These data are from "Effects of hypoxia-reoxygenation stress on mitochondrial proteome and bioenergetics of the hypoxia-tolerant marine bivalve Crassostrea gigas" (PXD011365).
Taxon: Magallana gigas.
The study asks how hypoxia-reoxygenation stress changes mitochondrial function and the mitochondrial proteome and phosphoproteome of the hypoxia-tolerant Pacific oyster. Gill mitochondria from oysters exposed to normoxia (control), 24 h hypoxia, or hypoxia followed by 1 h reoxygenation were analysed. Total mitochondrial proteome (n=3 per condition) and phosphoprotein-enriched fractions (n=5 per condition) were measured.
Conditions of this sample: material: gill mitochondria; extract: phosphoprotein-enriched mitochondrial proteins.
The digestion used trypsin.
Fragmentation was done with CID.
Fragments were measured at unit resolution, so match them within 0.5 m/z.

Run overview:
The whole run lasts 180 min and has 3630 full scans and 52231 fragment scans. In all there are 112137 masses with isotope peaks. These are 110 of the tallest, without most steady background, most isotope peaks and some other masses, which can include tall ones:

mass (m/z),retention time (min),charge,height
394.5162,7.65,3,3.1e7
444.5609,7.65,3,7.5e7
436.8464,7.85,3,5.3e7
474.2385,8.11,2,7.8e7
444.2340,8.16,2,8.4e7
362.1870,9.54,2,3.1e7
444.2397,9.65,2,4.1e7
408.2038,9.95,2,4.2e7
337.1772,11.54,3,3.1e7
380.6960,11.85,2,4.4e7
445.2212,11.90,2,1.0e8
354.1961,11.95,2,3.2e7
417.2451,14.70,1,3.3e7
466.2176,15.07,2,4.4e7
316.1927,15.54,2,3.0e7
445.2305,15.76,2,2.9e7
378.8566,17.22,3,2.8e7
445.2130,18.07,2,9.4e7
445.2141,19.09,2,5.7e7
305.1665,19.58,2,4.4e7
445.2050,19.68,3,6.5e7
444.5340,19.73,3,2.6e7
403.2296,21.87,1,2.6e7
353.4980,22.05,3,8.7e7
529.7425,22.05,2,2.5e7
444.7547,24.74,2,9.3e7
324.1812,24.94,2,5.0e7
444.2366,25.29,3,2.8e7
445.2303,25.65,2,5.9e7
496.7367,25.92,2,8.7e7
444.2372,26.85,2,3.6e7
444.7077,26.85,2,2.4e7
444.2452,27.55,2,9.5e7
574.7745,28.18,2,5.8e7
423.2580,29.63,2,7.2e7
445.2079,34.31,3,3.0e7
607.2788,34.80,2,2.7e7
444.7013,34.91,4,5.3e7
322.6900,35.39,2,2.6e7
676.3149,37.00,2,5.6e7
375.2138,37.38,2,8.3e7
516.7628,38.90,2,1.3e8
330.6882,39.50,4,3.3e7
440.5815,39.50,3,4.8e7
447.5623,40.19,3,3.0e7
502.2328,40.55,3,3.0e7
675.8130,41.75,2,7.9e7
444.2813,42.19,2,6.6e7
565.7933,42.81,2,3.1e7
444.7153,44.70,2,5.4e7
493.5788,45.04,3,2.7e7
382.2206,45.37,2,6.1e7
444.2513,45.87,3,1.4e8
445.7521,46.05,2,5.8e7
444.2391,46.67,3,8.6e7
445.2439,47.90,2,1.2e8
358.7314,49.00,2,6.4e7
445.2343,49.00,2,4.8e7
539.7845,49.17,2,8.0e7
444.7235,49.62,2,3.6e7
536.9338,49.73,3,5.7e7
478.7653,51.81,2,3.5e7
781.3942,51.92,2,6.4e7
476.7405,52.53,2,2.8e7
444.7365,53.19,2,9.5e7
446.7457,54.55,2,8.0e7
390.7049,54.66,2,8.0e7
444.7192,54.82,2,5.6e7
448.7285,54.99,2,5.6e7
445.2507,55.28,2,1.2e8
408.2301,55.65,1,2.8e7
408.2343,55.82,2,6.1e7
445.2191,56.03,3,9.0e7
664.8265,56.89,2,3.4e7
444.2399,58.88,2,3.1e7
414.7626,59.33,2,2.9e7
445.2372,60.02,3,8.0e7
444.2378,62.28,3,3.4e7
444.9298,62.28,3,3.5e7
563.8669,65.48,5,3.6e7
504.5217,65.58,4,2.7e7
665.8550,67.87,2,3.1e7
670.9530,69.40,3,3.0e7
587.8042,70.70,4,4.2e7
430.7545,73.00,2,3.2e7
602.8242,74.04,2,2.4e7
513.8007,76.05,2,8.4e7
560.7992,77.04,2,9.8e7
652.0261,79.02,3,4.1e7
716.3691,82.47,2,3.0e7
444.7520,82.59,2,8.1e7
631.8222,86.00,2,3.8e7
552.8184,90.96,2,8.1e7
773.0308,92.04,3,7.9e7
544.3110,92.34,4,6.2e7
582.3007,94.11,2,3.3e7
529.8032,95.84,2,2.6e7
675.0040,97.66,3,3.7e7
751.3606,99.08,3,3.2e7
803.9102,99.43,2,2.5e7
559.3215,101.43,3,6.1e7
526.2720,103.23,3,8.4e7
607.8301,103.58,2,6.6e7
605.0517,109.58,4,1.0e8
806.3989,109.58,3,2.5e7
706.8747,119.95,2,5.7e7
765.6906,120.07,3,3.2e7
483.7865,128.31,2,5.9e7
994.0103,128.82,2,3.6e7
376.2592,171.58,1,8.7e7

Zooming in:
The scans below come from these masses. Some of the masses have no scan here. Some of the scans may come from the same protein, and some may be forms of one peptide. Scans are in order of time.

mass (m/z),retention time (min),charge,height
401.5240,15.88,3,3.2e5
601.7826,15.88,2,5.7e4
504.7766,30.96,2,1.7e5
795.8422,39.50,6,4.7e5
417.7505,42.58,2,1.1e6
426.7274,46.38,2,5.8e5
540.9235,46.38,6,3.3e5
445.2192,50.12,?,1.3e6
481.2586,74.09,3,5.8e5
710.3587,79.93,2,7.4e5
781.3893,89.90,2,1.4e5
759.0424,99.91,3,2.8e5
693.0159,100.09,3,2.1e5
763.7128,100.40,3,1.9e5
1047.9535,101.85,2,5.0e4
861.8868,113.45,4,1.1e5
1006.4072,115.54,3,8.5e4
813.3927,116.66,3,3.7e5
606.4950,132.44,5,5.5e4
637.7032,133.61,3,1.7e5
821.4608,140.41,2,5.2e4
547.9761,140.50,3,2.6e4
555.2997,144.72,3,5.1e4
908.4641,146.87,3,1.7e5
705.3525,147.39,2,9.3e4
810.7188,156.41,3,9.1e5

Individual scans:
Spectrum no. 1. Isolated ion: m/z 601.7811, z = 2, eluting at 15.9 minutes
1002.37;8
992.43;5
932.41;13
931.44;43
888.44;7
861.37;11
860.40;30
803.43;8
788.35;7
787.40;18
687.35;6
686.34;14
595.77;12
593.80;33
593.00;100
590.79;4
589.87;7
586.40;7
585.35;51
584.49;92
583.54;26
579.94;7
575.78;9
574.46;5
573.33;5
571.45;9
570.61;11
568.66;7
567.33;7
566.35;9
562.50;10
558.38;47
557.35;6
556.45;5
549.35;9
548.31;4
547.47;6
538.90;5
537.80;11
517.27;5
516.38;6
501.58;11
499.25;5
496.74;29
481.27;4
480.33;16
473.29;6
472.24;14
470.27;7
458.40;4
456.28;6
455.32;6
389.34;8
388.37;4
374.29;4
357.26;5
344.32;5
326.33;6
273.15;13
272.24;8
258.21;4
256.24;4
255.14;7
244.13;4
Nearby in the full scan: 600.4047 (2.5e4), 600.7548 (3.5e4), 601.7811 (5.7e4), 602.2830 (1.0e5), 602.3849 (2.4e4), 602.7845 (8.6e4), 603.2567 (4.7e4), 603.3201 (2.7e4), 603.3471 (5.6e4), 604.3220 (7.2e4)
Possible identities:
- AGDATTTIC[Carbamidomethyl]HR	0.99
Source protein: methenyltetrahydrofolate cyclohydrolase (A0A8W8IQG9, Magallana gigas)
Annotation: {"y3": 472.24, "y5": 686.34, "y6": 787.40, "y7": 888.44, "y8++": 480.33, "y9++": 537.80, "y10++": 566.35, "b3": 244.13, "b6-H2O": 499.25, "p-H2O++": 593.00, "y3 M+1": 473.29, "y5 M+1": 687.35, "y6 M+1": 788.35}

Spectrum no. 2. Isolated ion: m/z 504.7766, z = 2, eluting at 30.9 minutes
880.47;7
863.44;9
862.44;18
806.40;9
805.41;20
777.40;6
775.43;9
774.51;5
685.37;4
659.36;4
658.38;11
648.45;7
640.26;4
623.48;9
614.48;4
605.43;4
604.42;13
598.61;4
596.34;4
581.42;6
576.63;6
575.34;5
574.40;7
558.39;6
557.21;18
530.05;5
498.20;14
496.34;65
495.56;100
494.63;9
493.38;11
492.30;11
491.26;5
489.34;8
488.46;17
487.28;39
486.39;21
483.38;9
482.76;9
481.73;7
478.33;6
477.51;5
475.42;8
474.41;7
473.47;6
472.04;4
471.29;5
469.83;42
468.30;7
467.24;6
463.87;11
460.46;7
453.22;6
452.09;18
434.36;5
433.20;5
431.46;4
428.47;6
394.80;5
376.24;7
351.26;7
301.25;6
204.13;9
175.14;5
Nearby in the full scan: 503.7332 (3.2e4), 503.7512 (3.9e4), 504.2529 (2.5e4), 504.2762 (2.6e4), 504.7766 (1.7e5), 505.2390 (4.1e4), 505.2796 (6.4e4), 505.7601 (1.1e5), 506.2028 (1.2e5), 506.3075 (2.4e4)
Possible identities:
- RTGIETFGK	0.99
Source protein: methenyltetrahydrofolate cyclohydrolase (A0A8W8IQG9, Magallana gigas)
Annotation: {"y2": 204.13, "y3": 351.26, "y5": 581.42, "y7++": 376.24, "b5": 557.21, "b6": 658.38, "b7": 805.41, "b8": 862.44, "b6-H2O": 640.26, "a7": 777.40, "p-H2O++": 495.56, "b5 M+1": 558.39, "b6 M+1": 659.36, "b7 M+1": 806.40, "b8 M+1": 863.44}

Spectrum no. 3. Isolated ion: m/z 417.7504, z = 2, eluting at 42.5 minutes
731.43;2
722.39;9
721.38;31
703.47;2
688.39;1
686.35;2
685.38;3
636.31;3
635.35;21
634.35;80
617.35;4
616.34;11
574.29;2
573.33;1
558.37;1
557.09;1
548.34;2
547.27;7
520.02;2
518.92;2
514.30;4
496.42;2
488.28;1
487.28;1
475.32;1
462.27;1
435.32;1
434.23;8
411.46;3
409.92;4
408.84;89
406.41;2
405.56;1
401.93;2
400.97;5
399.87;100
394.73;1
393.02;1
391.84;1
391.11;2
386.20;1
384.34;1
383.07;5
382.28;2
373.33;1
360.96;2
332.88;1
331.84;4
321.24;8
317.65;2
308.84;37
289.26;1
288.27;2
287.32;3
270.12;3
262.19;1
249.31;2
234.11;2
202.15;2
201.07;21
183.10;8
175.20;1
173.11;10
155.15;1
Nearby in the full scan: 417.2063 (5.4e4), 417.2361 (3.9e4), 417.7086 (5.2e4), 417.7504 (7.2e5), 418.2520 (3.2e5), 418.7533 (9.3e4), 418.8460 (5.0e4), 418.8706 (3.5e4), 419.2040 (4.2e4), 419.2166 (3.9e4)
Possible identities:
- ISSLLSSK	0.98
Source protein: UDP-glucose:glycoprotein glucosyltransferase 1 (A0A8W8IXA6, Magallana gigas)
Annotation: {"y3": 321.24, "y4": 434.23, "y5": 547.27, "y6": 634.35, "y6++": 317.65, "y7": 721.38, "b2": 201.07, "b5": 514.30, "y6-H2O": 616.34, "y6-H2O++": 308.84, "b2-H2O": 183.10, "b3-H2O": 270.12, "a2": 173.11, "p-H2O++": 408.84, "y4 M+1": 435.32, "y5 M+1": 548.34, "y6 M+1": 635.35, "y7 M+1": 722.39}

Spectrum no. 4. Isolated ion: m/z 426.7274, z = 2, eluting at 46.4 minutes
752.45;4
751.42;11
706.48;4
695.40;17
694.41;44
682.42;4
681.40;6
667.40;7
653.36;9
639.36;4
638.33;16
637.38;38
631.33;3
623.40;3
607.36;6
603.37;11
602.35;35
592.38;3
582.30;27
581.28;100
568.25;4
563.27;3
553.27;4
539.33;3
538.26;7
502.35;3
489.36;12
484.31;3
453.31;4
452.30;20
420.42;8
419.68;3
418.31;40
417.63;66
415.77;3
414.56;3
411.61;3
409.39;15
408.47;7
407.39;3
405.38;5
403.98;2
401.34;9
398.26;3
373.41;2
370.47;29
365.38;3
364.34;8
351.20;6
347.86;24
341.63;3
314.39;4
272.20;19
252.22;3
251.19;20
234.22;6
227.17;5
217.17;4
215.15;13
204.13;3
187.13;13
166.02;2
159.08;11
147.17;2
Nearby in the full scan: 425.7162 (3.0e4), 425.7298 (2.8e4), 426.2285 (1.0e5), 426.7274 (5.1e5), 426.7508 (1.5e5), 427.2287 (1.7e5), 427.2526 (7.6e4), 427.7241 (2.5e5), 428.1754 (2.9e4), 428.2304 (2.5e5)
Relative to scan 2, the neutral mass is about 156.10 Da lighter. Recurring here: scan 2's y2, y3 and y5. Moved by the same mass: that scan's b5 to 401.34 (b4 here), b6 to 502.35 (b5 here), b8 to 706.48 (b7 here).
Possible identities:
- TGIETFGK	0.99
Source protein: methenyltetrahydrofolate cyclohydrolase (A0A8W8IQG9, Magallana gigas)
Annotation: {"y1": 147.17, "y2": 204.13, "y3": 351.20, "y4": 452.30, "y5": 581.28, "y6": 694.41, "y6++": 347.86, "y7": 751.42, "b2": 159.08, "b3": 272.20, "b4": 401.34, "b5": 502.35, "b7": 706.48, "y2-NH3": 187.13, "y5-H2O": 563.27, "b5-H2O": 484.31, "b6-H2O": 631.33, "p-H2O++": 417.63, "y4 M+1": 453.31, "y5 M+1": 582.30, "y6 M+1": 695.40, "y7 M+1": 752.45}

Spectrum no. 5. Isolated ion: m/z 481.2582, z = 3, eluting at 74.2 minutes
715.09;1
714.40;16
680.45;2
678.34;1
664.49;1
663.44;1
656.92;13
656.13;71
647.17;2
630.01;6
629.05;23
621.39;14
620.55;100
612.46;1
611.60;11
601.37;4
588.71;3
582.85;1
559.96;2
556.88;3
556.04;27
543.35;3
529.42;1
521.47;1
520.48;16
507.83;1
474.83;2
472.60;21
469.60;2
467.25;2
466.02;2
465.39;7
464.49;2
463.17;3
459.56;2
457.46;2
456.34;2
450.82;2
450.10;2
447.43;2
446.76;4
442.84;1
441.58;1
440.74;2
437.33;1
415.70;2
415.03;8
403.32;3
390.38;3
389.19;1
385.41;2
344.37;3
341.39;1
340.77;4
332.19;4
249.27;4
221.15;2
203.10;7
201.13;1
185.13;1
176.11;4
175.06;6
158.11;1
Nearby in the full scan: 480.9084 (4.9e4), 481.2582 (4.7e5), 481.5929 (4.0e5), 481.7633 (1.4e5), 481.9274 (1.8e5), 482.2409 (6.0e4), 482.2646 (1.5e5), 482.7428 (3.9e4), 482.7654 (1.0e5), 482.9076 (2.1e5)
Possible identities:
- MAEAFLVHSAPIR	0.99
Source protein: UDP-glucose:glycoprotein glucosyltransferase 1 (A0A8W8IXA6, Magallana gigas)
Annotation: {"y3": 385.41, "y5": 543.35, "y6++": 340.77, "y7++": 390.38, "y8++": 446.76, "y10++": 556.04, "y11++": 620.55, "y12++": 656.13, "b2": 203.10, "b4": 403.32, "y11-H2O++": 611.60, "y9++ or b10-H2O++": 520.48}

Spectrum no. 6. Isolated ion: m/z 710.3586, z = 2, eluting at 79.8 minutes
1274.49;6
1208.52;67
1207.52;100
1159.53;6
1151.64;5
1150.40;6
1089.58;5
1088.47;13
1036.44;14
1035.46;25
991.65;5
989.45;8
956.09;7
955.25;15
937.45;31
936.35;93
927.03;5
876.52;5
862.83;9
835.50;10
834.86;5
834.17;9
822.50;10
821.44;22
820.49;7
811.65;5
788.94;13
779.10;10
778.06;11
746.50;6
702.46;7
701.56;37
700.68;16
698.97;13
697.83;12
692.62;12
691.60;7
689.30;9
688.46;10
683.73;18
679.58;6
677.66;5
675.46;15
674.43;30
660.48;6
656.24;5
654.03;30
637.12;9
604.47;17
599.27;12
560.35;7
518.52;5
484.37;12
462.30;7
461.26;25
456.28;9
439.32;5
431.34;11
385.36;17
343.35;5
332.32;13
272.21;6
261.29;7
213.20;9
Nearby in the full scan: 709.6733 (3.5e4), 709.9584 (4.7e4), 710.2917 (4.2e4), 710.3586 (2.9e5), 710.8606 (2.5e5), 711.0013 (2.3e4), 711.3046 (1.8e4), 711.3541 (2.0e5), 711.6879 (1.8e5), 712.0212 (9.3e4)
Possible identities:
- IVGDVDFNEVANK	0.99
Source protein: methenyltetrahydrofolate cyclohydrolase (A0A8W8IQG9, Magallana gigas)
Annotation: {"y2": 261.29, "y3": 332.32, "y4": 431.34, "y5": 560.35, "y6": 674.43, "y7": 821.44, "y8": 936.35, "y9": 1035.46, "y9++": 518.52, "y10": 1150.40, "y11": 1207.52, "y11++": 604.47, "y12++": 654.03, "b2": 213.20, "b4": 385.36, "b5": 484.37, "b6": 599.27, "b7": 746.50, "b9": 989.45, "b10": 1088.47, "b11": 1159.53, "y6-H2O": 656.24, "a5": 456.28, "p-H2O++": 701.56, "y6 M+1": 675.46, "y7 M+1": 822.50, "y8 M+1": 937.45, "y9 M+1": 1036.44, "b10 M+1": 1089.58, "y11 M+1": 1208.52}

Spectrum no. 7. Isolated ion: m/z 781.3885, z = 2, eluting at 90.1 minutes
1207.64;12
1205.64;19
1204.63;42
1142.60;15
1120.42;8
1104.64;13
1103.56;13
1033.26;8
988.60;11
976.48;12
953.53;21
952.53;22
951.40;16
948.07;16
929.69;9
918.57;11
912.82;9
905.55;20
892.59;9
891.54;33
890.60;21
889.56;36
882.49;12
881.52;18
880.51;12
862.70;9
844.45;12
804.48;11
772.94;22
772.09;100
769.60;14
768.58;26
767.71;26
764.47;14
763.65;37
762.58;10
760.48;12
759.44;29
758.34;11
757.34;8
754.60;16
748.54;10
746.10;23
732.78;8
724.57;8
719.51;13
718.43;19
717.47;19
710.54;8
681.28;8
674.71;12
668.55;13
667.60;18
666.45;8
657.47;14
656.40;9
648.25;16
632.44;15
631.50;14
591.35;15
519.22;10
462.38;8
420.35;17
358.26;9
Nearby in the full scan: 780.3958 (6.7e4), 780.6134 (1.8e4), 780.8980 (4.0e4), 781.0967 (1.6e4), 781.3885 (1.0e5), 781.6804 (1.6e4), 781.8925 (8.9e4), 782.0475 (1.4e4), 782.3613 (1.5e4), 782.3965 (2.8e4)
Possible identities:
- NSGVTDVIQEVGESK	0.99
Source protein: Uncharacterized protein (A0A8W8NZK1, Magallana gigas)
Annotation: {"y4": 420.35, "y5": 519.22, "y6": 648.25, "y8": 889.56, "y9": 988.60, "y10": 1103.56, "y11": 1204.63, "y13++": 681.28, "y14++": 724.57, "b4": 358.26, "b11": 1142.60, "y7-NH3": 759.44, "b7-NH3": 656.40, "p-H2O++": 772.09, "y7-NH3 M+1": 760.48, "y8 M+1": 890.60, "y11 M+1": 1205.64}

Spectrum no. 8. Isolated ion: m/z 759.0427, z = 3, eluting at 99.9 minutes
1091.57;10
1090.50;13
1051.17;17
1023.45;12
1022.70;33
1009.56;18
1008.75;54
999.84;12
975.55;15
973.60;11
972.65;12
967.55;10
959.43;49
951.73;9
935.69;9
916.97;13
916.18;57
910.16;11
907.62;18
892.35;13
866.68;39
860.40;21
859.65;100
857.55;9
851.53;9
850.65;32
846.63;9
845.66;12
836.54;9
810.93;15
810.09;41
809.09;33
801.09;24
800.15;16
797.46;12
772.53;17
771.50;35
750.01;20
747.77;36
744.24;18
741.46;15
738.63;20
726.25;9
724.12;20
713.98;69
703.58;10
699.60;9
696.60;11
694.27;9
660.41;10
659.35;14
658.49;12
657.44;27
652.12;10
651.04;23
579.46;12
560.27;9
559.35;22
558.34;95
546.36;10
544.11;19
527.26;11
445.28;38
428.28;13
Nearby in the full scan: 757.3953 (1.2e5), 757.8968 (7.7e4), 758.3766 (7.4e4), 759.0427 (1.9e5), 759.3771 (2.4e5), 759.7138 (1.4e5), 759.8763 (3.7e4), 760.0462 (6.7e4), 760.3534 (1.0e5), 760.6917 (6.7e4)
Possible identities:
- VC[Carbamidomethyl]NAVDPSKDVDGFNVINVGR	0.99
Source protein: methenyltetrahydrofolate cyclohydrolase (A0A8W8IQG9, Magallana gigas)
Annotation: {"y4": 445.28, "y5": 558.34, "y6": 657.44, "y7": 771.50, "y9": 975.55, "y10": 1090.50, "y15++": 809.09, "y16++": 866.68, "y18++": 951.73, "y19++": 1008.75, "b6": 659.35, "b12++": 651.04, "b15++": 810.09, "b16++": 859.65, "b19++": 1022.70, "b20++": 1051.17, "b5-NH3": 527.26, "b16-H2O++": 850.65, "y4-NH3 or b4-NH3": 428.28, "y17++ or b17++": 916.18, "y5 M+1": 559.35, "y6 M+1": 658.49, "y7 M+1": 772.53, "y10 M+1": 1091.57}

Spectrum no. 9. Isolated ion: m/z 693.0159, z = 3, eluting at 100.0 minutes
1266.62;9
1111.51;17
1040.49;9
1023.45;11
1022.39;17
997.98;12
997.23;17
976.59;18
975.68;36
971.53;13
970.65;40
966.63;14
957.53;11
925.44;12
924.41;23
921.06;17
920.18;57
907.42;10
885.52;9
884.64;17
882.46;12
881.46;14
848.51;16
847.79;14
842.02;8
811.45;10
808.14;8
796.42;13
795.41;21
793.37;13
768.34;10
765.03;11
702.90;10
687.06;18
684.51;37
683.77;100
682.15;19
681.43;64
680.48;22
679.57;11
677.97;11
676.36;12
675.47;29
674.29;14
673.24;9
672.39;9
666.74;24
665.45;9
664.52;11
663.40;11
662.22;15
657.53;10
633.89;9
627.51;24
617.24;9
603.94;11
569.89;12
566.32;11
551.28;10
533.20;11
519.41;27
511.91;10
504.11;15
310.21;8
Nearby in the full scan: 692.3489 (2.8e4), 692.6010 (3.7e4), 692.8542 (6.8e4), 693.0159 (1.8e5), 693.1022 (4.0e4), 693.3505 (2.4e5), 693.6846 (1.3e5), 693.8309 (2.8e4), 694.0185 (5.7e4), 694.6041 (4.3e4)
Possible identities:
- HTAIQFLNDLENDQKYK	0.99
Source protein: UDP-glucose:glycoprotein glucosyltransferase 1 (A0A8W8IXA6, Magallana gigas)
Annotation: {"y4": 566.32, "y5": 681.43, "y6": 795.41, "y7": 924.41, "y8++": 519.41, "y10": 1266.62, "y10++": 633.89, "y15++": 920.18, "y16++": 970.65, "b5": 551.28, "b7": 811.45, "b9": 1040.49, "b5-H2O": 533.20, "b7-H2O": 793.37, "y2 or b3": 310.21, "y14++ or b15++": 884.64, "y7-NH3 or b8-H2O": 907.42, "y6 M+1": 796.42}

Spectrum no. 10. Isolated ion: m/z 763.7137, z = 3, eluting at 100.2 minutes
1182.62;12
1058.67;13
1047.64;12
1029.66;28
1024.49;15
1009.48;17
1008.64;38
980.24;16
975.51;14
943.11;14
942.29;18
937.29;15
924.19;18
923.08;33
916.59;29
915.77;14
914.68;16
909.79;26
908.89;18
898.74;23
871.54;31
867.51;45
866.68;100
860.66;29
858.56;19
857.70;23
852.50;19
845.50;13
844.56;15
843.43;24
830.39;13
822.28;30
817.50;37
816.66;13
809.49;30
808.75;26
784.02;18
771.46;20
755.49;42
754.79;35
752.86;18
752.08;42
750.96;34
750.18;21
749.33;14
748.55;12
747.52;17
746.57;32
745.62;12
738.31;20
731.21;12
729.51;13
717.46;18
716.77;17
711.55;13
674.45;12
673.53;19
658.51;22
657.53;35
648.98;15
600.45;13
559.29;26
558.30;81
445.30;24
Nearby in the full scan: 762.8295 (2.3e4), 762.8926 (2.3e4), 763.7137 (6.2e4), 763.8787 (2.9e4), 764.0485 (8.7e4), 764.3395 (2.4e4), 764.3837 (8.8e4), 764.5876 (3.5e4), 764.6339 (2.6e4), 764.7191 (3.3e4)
Compared with scan 8, the neutral mass is about 14.01 Da heavier. Shared peaks include that scan's y4, y6, y7, y9 and y19++. Shifted by that mass, divided by the ion's charge: that scan's b6 to 673.53, b19++ to 1029.66.
Possible identities:
- VC[Propionamide]NAVDPSKDVDGFNVINVGR	0.75
Source protein: methenyltetrahydrofolate cyclohydrolase (A0A8W8IQG9, Magallana gigas), if the peptide is right
Annotation: {"y4": 445.30, "y6": 657.53, "y7": 771.46, "y9": 975.51, "y19++": 1008.64, "b6": 673.53, "b11++": 600.45, "b17++": 923.08, "b18++": 980.24, "b19++": 1029.66, "b14-H2O++": 750.96, "y5 or b5": 558.30, "y16++ or b16++": 866.68}

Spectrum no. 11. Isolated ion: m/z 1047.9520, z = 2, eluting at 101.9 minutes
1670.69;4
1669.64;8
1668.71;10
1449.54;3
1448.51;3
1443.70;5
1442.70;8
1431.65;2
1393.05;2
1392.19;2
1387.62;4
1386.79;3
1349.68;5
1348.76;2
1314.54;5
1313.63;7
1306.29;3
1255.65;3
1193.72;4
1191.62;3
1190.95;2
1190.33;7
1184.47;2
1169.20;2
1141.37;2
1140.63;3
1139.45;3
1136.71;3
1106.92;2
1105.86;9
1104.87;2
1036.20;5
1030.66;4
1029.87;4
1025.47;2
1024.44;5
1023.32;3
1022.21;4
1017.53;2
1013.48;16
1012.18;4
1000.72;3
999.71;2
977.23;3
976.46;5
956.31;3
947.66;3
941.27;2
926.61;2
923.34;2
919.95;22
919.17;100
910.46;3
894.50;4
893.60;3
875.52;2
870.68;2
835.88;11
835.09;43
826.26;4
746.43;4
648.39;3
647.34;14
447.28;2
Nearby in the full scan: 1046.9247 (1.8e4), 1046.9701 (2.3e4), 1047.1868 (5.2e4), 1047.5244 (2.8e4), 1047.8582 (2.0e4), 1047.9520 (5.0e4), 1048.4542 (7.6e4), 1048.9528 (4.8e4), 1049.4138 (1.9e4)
Possible identities:
- EEPAPEEC[Propionamide]DMFVSINGEK	0.90
Source protein: UDP-glucose:glycoprotein glucosyltransferase 1 (A0A8W8IXA6, Magallana gigas)
Annotation: {"y4": 447.28, "y6": 647.34, "y7": 746.43, "y8": 893.60, "y9": 1024.44, "y11": 1313.63, "y12": 1442.70, "y14": 1668.71, "y14++": 835.09, "y16++": 919.17, "b8": 956.31, "b12": 1448.51, "y8-H2O": 875.52, "b10-H2O": 1184.47, "y6 M+1": 648.39, "y9 M+1": 1025.47, "y11 M+1": 1314.54, "y12 M+1": 1443.70, "b12 M+1": 1449.54, "y14 M+1": 1669.64}

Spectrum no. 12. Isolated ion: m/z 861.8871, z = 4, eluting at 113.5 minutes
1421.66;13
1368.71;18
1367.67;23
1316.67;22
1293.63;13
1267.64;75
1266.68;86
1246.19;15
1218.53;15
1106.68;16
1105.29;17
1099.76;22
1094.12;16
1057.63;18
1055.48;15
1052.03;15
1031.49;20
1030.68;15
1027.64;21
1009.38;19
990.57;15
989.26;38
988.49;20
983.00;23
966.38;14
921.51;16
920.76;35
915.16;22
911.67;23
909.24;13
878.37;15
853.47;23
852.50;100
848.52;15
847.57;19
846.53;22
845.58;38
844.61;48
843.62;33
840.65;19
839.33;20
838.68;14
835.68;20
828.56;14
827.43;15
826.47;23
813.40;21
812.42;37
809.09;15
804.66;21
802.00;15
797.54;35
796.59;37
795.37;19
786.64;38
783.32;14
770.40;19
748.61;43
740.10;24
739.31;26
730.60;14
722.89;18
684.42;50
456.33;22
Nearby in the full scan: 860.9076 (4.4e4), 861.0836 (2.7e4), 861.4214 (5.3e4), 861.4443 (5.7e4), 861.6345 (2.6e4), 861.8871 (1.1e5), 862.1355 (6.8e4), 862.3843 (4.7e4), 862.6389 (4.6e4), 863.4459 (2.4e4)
Possible identities:
- AKDDTKIEGDGTNVDEEDQLDDEVQGFDFAK with an M+1 precursor	0.90
Source protein: a variant or close relative of UDP-glucose:glycoprotein glucosyltransferase 1 (A0A8W8IXA6, Magallana gigas)
Annotation: {"y6": 684.42, "y7": 812.42, "y8": 911.67, "b14++": 722.89, "b24++": 1316.67, "b25+++": 920.76, "b27+++": 989.26, "y7-NH3": 795.37, "b10-H2O": 1055.48, "y15++ or b24+++": 878.37, "y7 M+1": 813.40}

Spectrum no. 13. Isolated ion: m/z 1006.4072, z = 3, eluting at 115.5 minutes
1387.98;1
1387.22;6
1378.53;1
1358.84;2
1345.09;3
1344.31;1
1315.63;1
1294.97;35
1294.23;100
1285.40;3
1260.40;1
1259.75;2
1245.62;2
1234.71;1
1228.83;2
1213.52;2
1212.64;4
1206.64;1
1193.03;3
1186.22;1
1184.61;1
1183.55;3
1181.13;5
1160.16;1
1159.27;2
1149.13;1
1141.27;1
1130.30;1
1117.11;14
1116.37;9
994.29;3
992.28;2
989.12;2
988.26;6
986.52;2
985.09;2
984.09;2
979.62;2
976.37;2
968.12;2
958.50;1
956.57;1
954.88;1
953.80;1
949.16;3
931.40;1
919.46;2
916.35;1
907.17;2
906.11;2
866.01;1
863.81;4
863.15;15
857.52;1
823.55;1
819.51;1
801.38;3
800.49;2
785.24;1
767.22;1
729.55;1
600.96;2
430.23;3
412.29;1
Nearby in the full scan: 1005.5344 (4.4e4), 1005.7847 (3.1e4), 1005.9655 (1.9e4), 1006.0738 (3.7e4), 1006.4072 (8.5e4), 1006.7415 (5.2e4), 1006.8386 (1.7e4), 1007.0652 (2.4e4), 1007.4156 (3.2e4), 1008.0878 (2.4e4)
Possible identities: no confident match

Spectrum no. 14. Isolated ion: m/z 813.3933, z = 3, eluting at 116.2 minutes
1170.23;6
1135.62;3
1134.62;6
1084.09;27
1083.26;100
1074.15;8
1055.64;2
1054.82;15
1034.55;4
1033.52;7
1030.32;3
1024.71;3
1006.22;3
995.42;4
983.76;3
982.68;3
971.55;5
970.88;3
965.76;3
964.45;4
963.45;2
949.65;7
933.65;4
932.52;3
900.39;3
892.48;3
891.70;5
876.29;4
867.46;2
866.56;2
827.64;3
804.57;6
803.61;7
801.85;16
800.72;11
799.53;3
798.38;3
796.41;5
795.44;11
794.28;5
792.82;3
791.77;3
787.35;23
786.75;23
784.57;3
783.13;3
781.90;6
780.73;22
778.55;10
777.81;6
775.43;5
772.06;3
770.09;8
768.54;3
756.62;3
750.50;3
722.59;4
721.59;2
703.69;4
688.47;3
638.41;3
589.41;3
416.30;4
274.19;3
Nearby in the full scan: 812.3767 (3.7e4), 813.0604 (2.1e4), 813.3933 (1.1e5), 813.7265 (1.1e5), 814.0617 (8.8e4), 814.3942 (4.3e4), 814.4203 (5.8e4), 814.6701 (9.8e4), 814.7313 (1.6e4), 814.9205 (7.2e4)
Possible identities:
- VC[Propionamide]GPLDEDEKFTTEDVDLLTK	0.90
Source protein: UDP-glucose:glycoprotein glucosyltransferase 1 (A0A8W8IXA6, Magallana gigas)
Annotation: {"y5": 589.41, "y6": 688.47, "y7": 803.61, "y8": 932.52, "y9": 1033.52, "y10": 1134.62, "y13++": 770.09, "y14++": 827.64, "y16++": 949.65, "y17++": 1006.22, "y18++": 1054.82, "y19++": 1083.26, "y20++": 1170.23, "y20+++": 780.73, "b2": 274.19, "b8": 900.39, "y9 M+1": 1034.55, "y10 M+1": 1135.62}

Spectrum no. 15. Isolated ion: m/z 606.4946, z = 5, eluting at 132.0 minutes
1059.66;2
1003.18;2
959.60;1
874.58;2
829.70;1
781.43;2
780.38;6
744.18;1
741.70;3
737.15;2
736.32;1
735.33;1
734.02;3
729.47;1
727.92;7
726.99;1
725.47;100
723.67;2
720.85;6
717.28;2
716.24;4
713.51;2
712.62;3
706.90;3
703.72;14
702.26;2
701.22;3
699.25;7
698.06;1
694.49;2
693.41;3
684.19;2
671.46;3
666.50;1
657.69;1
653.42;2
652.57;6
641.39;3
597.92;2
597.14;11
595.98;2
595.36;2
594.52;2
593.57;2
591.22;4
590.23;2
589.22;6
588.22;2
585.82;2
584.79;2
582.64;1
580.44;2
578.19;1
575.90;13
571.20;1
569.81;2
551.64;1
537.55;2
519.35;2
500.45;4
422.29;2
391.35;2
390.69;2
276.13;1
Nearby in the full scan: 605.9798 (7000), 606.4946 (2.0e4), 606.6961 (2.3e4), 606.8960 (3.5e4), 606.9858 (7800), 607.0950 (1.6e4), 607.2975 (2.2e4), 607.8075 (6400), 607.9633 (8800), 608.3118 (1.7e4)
Possible identities:
- MSEQLLKDEDDDKSIWDSISSSFKPK	0.99
Source protein: UDP-glucose:glycoprotein glucosyltransferase 1 (A0A8W8IXA6, Magallana gigas)
Annotation: {"y4": 519.35, "y6": 693.41, "y7": 780.38, "y11++": 641.39, "y13++": 741.70, "y15+++": 575.90, "b5": 589.22, "b5 M+1": 590.23, "y7 M+1": 781.43}

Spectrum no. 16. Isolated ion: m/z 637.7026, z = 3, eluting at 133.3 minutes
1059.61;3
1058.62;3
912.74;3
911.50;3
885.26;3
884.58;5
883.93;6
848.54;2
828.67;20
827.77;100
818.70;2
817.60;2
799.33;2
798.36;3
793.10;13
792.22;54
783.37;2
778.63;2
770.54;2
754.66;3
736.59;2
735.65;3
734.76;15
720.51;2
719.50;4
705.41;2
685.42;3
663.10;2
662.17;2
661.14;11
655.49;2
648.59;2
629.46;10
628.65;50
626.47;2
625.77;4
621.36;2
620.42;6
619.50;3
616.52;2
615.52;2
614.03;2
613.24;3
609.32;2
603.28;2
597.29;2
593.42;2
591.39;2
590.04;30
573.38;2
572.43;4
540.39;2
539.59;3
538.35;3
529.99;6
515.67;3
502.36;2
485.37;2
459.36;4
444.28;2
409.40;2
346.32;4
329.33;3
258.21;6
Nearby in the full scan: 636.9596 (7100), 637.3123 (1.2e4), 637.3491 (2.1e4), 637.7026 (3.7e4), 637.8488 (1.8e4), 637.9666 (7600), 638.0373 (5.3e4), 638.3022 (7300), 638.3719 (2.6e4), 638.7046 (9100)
Possible identities:
- SGLADFPQVLLN[Deamidated]GIPLKK	0.95
Source protein: UDP-glucose:glycoprotein glucosyltransferase 1 (A0A8W8IXA6, Magallana gigas)
Annotation: {"y12++": 661.14, "y13++": 734.76, "y14++": 792.22, "y15++": 827.77, "y16+++": 590.04, "y17++": 912.74, "b4": 329.33, "b6": 591.39, "b12++": 628.65, "b8-H2O": 798.36}

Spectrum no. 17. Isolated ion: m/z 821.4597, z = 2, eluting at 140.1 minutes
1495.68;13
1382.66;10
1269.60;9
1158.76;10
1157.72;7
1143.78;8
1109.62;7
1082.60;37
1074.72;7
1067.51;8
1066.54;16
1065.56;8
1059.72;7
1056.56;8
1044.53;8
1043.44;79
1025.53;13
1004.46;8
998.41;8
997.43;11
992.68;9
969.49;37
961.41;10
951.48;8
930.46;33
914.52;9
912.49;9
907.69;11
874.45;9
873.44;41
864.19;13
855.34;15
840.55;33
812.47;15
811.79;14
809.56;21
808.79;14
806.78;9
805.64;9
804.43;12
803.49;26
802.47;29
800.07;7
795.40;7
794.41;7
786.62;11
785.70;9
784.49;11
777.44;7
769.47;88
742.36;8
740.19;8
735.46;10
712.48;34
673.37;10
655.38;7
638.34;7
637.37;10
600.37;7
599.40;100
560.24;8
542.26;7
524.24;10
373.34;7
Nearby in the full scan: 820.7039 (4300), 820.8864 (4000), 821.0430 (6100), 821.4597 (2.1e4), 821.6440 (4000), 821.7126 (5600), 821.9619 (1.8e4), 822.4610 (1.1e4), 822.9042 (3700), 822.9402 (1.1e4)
Possible identities:
- MVESLLEAGLPEIIK	0.99
Source protein: 28S ribosomal protein S22, mitochondrial (A0A8W8MUT8, Magallana gigas)
Annotation: {"y3": 373.34, "y5": 599.40, "y6": 712.48, "y7": 769.47, "y8": 840.55, "y9": 969.49, "y10": 1082.60, "b5": 560.24, "b6": 673.37, "b7": 802.47, "b8": 873.44, "b9": 930.46, "b10": 1043.44, "b12": 1269.60, "b13": 1382.66, "b14": 1495.68, "y9-H2O": 951.48, "y10-NH3": 1065.56, "b5-H2O": 542.26, "b6-H2O": 655.38, "b8-H2O": 855.34, "b9-H2O": 912.49, "b10-H2O": 1025.53, "p-H2O++": 812.47, "y5 M+1": 600.37, "b8 M+1": 874.45, "b10 M+1": 1044.53}

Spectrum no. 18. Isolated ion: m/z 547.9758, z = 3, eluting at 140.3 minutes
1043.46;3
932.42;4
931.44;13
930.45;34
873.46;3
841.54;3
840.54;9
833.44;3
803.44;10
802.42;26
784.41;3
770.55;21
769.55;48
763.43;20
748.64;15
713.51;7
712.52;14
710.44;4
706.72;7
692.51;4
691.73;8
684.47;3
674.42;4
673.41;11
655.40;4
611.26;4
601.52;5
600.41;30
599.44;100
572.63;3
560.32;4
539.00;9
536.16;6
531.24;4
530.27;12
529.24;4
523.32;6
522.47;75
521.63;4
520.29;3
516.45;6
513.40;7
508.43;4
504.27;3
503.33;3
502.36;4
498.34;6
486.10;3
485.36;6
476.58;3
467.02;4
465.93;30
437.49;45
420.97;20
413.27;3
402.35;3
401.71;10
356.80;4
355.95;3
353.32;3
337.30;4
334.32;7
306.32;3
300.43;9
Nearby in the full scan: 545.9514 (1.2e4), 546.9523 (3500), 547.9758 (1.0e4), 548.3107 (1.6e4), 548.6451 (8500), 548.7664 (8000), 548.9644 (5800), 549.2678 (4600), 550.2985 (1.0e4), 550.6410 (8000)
Same neutral mass as scan 17, at another charge and at about the same time. Recurring here: scan 17's b6, b7, b8, b9, y5, y6, y7 and y8.
Possible identities:
- MVESLLEAGLPEIIK	0.99
Source protein: 28S ribosomal protein S22, mitochondrial (A0A8W8MUT8, Magallana gigas)
Annotation: {"y4": 502.36, "y5": 599.44, "y5++": 300.43, "y6": 712.52, "y7": 769.55, "y8": 840.54, "y8++": 420.97, "b5": 560.32, "b6": 673.41, "b7": 802.42, "b7++": 401.71, "b8": 873.46, "b8++": 437.49, "b9": 930.45, "b9++": 465.93, "b10++": 522.47, "b14++": 748.64, "b6-H2O": 655.40, "b7-H2O": 784.41, "y5 M+1": 600.41, "b6 M+1": 674.42, "y6 M+1": 713.51, "y7 M+1": 770.55, "b7 M+1": 803.44, "y8 M+1": 841.54, "b9 M+1": 931.44}

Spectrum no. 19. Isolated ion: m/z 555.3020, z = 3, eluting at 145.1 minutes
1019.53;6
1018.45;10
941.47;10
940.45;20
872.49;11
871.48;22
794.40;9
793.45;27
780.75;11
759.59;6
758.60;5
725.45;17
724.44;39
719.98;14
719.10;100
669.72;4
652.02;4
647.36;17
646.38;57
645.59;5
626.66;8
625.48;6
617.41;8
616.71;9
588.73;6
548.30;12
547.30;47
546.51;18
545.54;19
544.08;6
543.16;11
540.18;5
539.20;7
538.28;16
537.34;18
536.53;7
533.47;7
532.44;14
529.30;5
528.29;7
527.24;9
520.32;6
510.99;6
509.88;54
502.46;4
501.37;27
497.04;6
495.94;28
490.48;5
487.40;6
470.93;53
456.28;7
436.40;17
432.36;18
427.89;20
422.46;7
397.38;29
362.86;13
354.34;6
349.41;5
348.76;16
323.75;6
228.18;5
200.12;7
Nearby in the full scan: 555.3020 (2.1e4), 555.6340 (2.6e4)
Possible identities:
- NIFHLVFFVDPTSK	0.99
Source protein: UDP-glucose:glycoprotein glucosyltransferase 1 (A0A8W8IXA6, Magallana gigas)
Annotation: {"y4": 432.36, "y5": 547.30, "y6": 646.38, "y6++": 323.75, "y7": 793.45, "y7++": 397.38, "y8": 940.45, "y8++": 470.93, "y9++": 520.32, "y11++": 645.59, "y12++": 719.10, "b2": 228.18, "b5": 625.48, "b6": 724.44, "b6++": 362.86, "b7": 871.48, "b7++": 436.40, "b8": 1018.45, "b8++": 509.88, "b10++": 616.71, "b13++": 759.59, "a2": 200.12, "y5 M+1": 548.30, "y6 M+1": 647.36, "b6 M+1": 725.45, "y7 M+1": 794.40, "b7 M+1": 872.49, "y8 M+1": 941.47, "b8 M+1": 1019.53}

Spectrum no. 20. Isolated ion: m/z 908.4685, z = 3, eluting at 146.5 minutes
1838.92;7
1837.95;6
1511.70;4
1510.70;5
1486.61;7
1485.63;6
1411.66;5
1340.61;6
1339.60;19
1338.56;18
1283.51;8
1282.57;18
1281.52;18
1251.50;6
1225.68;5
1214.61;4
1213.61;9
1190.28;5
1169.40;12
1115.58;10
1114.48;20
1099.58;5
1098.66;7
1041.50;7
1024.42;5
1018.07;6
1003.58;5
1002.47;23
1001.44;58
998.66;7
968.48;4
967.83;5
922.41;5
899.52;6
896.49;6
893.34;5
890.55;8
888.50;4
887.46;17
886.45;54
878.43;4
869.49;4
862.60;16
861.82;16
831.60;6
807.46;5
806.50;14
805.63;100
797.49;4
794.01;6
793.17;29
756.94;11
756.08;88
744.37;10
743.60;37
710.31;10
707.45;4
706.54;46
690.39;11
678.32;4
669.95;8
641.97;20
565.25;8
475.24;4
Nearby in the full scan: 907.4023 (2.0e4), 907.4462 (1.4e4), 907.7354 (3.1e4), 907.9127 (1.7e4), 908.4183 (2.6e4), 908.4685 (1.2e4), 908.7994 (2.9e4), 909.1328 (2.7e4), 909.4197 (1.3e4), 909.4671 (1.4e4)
Possible identities:
- LPADPDTPAYQIEVVLDPVSQEAQK	0.90
Source protein: UDP-glucose:glycoprotein glucosyltransferase 1 (A0A8W8IXA6, Magallana gigas)
Annotation: {"y4": 475.24, "y6": 690.39, "y8": 886.45, "y9": 1001.44, "y10": 1114.48, "y11": 1213.61, "b7": 710.31, "b9": 878.43, "b10": 1041.50, "b11": 1169.40, "b12++": 641.97, "b13": 1411.66, "b13++": 706.54, "b14": 1510.70, "b14++": 756.08, "b15++": 805.63, "b16++": 861.82, "b17": 1837.95, "y8-NH3": 869.49, "y18-H2O++": 998.66, "y8 M+1": 887.46, "y9 M+1": 1002.47, "y11 M+1": 1214.61, "b14 M+1": 1511.70, "b17 M+1": 1838.92}

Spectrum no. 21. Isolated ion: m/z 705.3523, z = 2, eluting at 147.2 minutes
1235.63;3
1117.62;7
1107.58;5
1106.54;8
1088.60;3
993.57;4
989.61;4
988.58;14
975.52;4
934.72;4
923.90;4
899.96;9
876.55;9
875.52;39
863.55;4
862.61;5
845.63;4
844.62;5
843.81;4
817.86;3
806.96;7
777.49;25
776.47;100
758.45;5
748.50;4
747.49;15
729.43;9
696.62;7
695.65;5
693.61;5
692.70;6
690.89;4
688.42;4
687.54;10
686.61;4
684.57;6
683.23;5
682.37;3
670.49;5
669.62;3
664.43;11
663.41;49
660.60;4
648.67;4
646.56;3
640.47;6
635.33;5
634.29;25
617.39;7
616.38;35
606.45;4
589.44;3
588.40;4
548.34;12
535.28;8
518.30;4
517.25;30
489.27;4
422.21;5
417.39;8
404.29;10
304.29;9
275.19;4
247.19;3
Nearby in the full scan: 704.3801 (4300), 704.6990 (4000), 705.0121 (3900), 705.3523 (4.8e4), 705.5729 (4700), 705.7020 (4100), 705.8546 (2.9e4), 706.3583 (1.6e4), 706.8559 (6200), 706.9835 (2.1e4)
Possible identities:
- EYELVLDMLER	0.99
Source protein: 28S ribosomal protein S22, mitochondrial (A0A8W8MUT8, Magallana gigas)
Annotation: {"y2": 304.29, "y3": 417.39, "y4": 548.34, "y5": 663.41, "y6": 776.47, "y7": 875.52, "y8": 988.58, "y9": 1117.62, "b3": 422.21, "b4": 535.28, "b5": 634.29, "b6": 747.49, "b7": 862.61, "b8": 993.57, "b9": 1106.54, "b10": 1235.63, "y6-H2O": 758.45, "b2-H2O": 275.19, "b3-H2O": 404.29, "b4-H2O": 517.25, "b5-H2O": 616.38, "b6-H2O": 729.43, "b8-H2O": 975.52, "b9-H2O": 1088.60, "b5-H2O M+1": 617.39, "b5 M+1": 635.33, "y5 M+1": 664.43, "b6 M+1": 748.50, "y6 M+1": 777.49, "y7 M+1": 876.55, "y8 M+1": 989.61, "b9 M+1": 1107.58}

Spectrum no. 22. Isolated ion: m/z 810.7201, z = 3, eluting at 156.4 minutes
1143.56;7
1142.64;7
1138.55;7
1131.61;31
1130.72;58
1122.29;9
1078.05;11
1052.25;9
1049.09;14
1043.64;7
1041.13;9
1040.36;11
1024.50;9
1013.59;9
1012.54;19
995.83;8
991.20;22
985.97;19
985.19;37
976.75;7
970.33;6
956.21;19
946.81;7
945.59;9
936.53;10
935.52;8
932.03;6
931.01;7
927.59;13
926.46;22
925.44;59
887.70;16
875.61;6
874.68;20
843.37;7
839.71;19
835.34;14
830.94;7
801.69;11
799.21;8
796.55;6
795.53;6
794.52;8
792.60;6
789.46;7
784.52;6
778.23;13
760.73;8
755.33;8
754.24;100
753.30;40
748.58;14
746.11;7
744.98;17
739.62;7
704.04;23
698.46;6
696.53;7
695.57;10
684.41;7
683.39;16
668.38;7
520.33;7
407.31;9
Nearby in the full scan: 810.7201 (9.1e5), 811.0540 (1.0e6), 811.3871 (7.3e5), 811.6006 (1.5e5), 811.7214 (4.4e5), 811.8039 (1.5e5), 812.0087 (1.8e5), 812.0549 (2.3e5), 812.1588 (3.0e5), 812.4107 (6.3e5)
Possible identities:
- AVYQGNLHDYMNVLEYLMEK	0.99
Source protein: UDP-glucose:glycoprotein glucosyltransferase 1 (A0A8W8IXA6, Magallana gigas)
Annotation: {"y3": 407.31, "y4": 520.33, "y5": 683.39, "y7": 925.44, "y8": 1024.50, "y9": 1138.55, "y16++": 985.19, "y17++": 1049.09, "y18++": 1130.72, "y18+++": 754.24, "b12++": 704.04, "b13++": 753.30, "b15++": 874.68, "b17++": 1012.54, "b18++": 1078.05, "b19++": 1142.64, "b10-H2O": 1143.56, "y5 M+1": 684.41, "y7 M+1": 926.46}

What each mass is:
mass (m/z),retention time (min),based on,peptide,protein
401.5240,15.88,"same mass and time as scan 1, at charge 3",AGDATTTIC[Carbamidomethyl]HR,methenyltetrahydrofolate cyclohydrolase (A0A8W8IQG9)
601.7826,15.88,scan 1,AGDATTTIC[Carbamidomethyl]HR,methenyltetrahydrofolate cyclohydrolase (A0A8W8IQG9)
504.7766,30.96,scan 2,RTGIETFGK,methenyltetrahydrofolate cyclohydrolase (A0A8W8IQG9)
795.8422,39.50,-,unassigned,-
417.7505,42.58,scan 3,ISSLLSSK,UDP-glucose:glycoprotein glucosyltransferase 1 (A0A8W8IXA6)
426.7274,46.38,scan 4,TGIETFGK,methenyltetrahydrofolate cyclohydrolase (A0A8W8IQG9)
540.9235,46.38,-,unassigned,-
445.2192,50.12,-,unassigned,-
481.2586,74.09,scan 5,MAEAFLVHSAPIR,UDP-glucose:glycoprotein glucosyltransferase 1 (A0A8W8IXA6)
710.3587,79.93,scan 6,IVGDVDFNEVANK,methenyltetrahydrofolate cyclohydrolase (A0A8W8IQG9)
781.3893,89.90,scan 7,NSGVTDVIQEVGESK,Uncharacterized protein (A0A8W8NZK1)
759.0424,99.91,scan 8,VC[Carbamidomethyl]NAVDPSKDVDGFNVINVGR,methenyltetrahydrofolate cyclohydrolase (A0A8W8IQG9)
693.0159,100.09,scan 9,HTAIQFLNDLENDQKYK,UDP-glucose:glycoprotein glucosyltransferase 1 (A0A8W8IXA6)
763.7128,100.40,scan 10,VC[Propionamide]NAVDPSKDVDGFNVINVGR (uncertain),"methenyltetrahydrofolate cyclohydrolase (A0A8W8IQG9), if the peptide is right"
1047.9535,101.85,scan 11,EEPAPEEC[Propionamide]DMFVSINGEK,UDP-glucose:glycoprotein glucosyltransferase 1 (A0A8W8IXA6)
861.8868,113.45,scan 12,AKDDTKIEGDGTNVDEEDQLDDEVQGFDFAK with an M+1 precursor,a variant or close relative of UDP-glucose:glycoprotein glucosyltransferase 1 (A0A8W8IXA6)
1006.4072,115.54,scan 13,unassigned,-
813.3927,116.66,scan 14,VC[Propionamide]GPLDEDEKFTTEDVDLLTK,UDP-glucose:glycoprotein glucosyltransferase 1 (A0A8W8IXA6)
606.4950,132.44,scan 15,MSEQLLKDEDDDKSIWDSISSSFKPK,UDP-glucose:glycoprotein glucosyltransferase 1 (A0A8W8IXA6)
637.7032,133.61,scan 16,SGLADFPQVLLN[Deamidated]GIPLKK,UDP-glucose:glycoprotein glucosyltransferase 1 (A0A8W8IXA6)
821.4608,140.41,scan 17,MVESLLEAGLPEIIK,"28S ribosomal protein S22, mitochondrial (A0A8W8MUT8)"
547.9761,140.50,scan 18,MVESLLEAGLPEIIK,"28S ribosomal protein S22, mitochondrial (A0A8W8MUT8)"
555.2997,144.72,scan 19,NIFHLVFFVDPTSK,UDP-glucose:glycoprotein glucosyltransferase 1 (A0A8W8IXA6)
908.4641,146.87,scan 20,LPADPDTPAYQIEVVLDPVSQEAQK,UDP-glucose:glycoprotein glucosyltransferase 1 (A0A8W8IXA6)
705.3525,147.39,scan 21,EYELVLDMLER,"28S ribosomal protein S22, mitochondrial (A0A8W8MUT8)"
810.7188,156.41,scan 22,AVYQGNLHDYMNVLEYLMEK,UDP-glucose:glycoprotein glucosyltransferase 1 (A0A8W8IXA6)

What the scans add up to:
- Scans 1, 2, 4, 6 and 8: 5 peptides of methenyltetrahydrofolate cyclohydrolase (A0A8W8IQG9, Magallana gigas). These scans cover residues 139-159, 181-189, 218-228 and 284-296 of its 341 residues. Scan 10 may belong here too.
- Scans 3, 5, 9, 11, 12, 14, 15, 16, 19, 20 and 22: 11 peptides of UDP-glucose:glycoprotein glucosyltransferase 1 (A0A8W8IXA6, Magallana gigas) or of its close relatives.
- Scans 17, 18 and 21: 2 peptides of 28S ribosomal protein S22, mitochondrial (A0A8W8MUT8, Magallana gigas). These scans cover residues 267-277 and 336-350 of its 370 residues.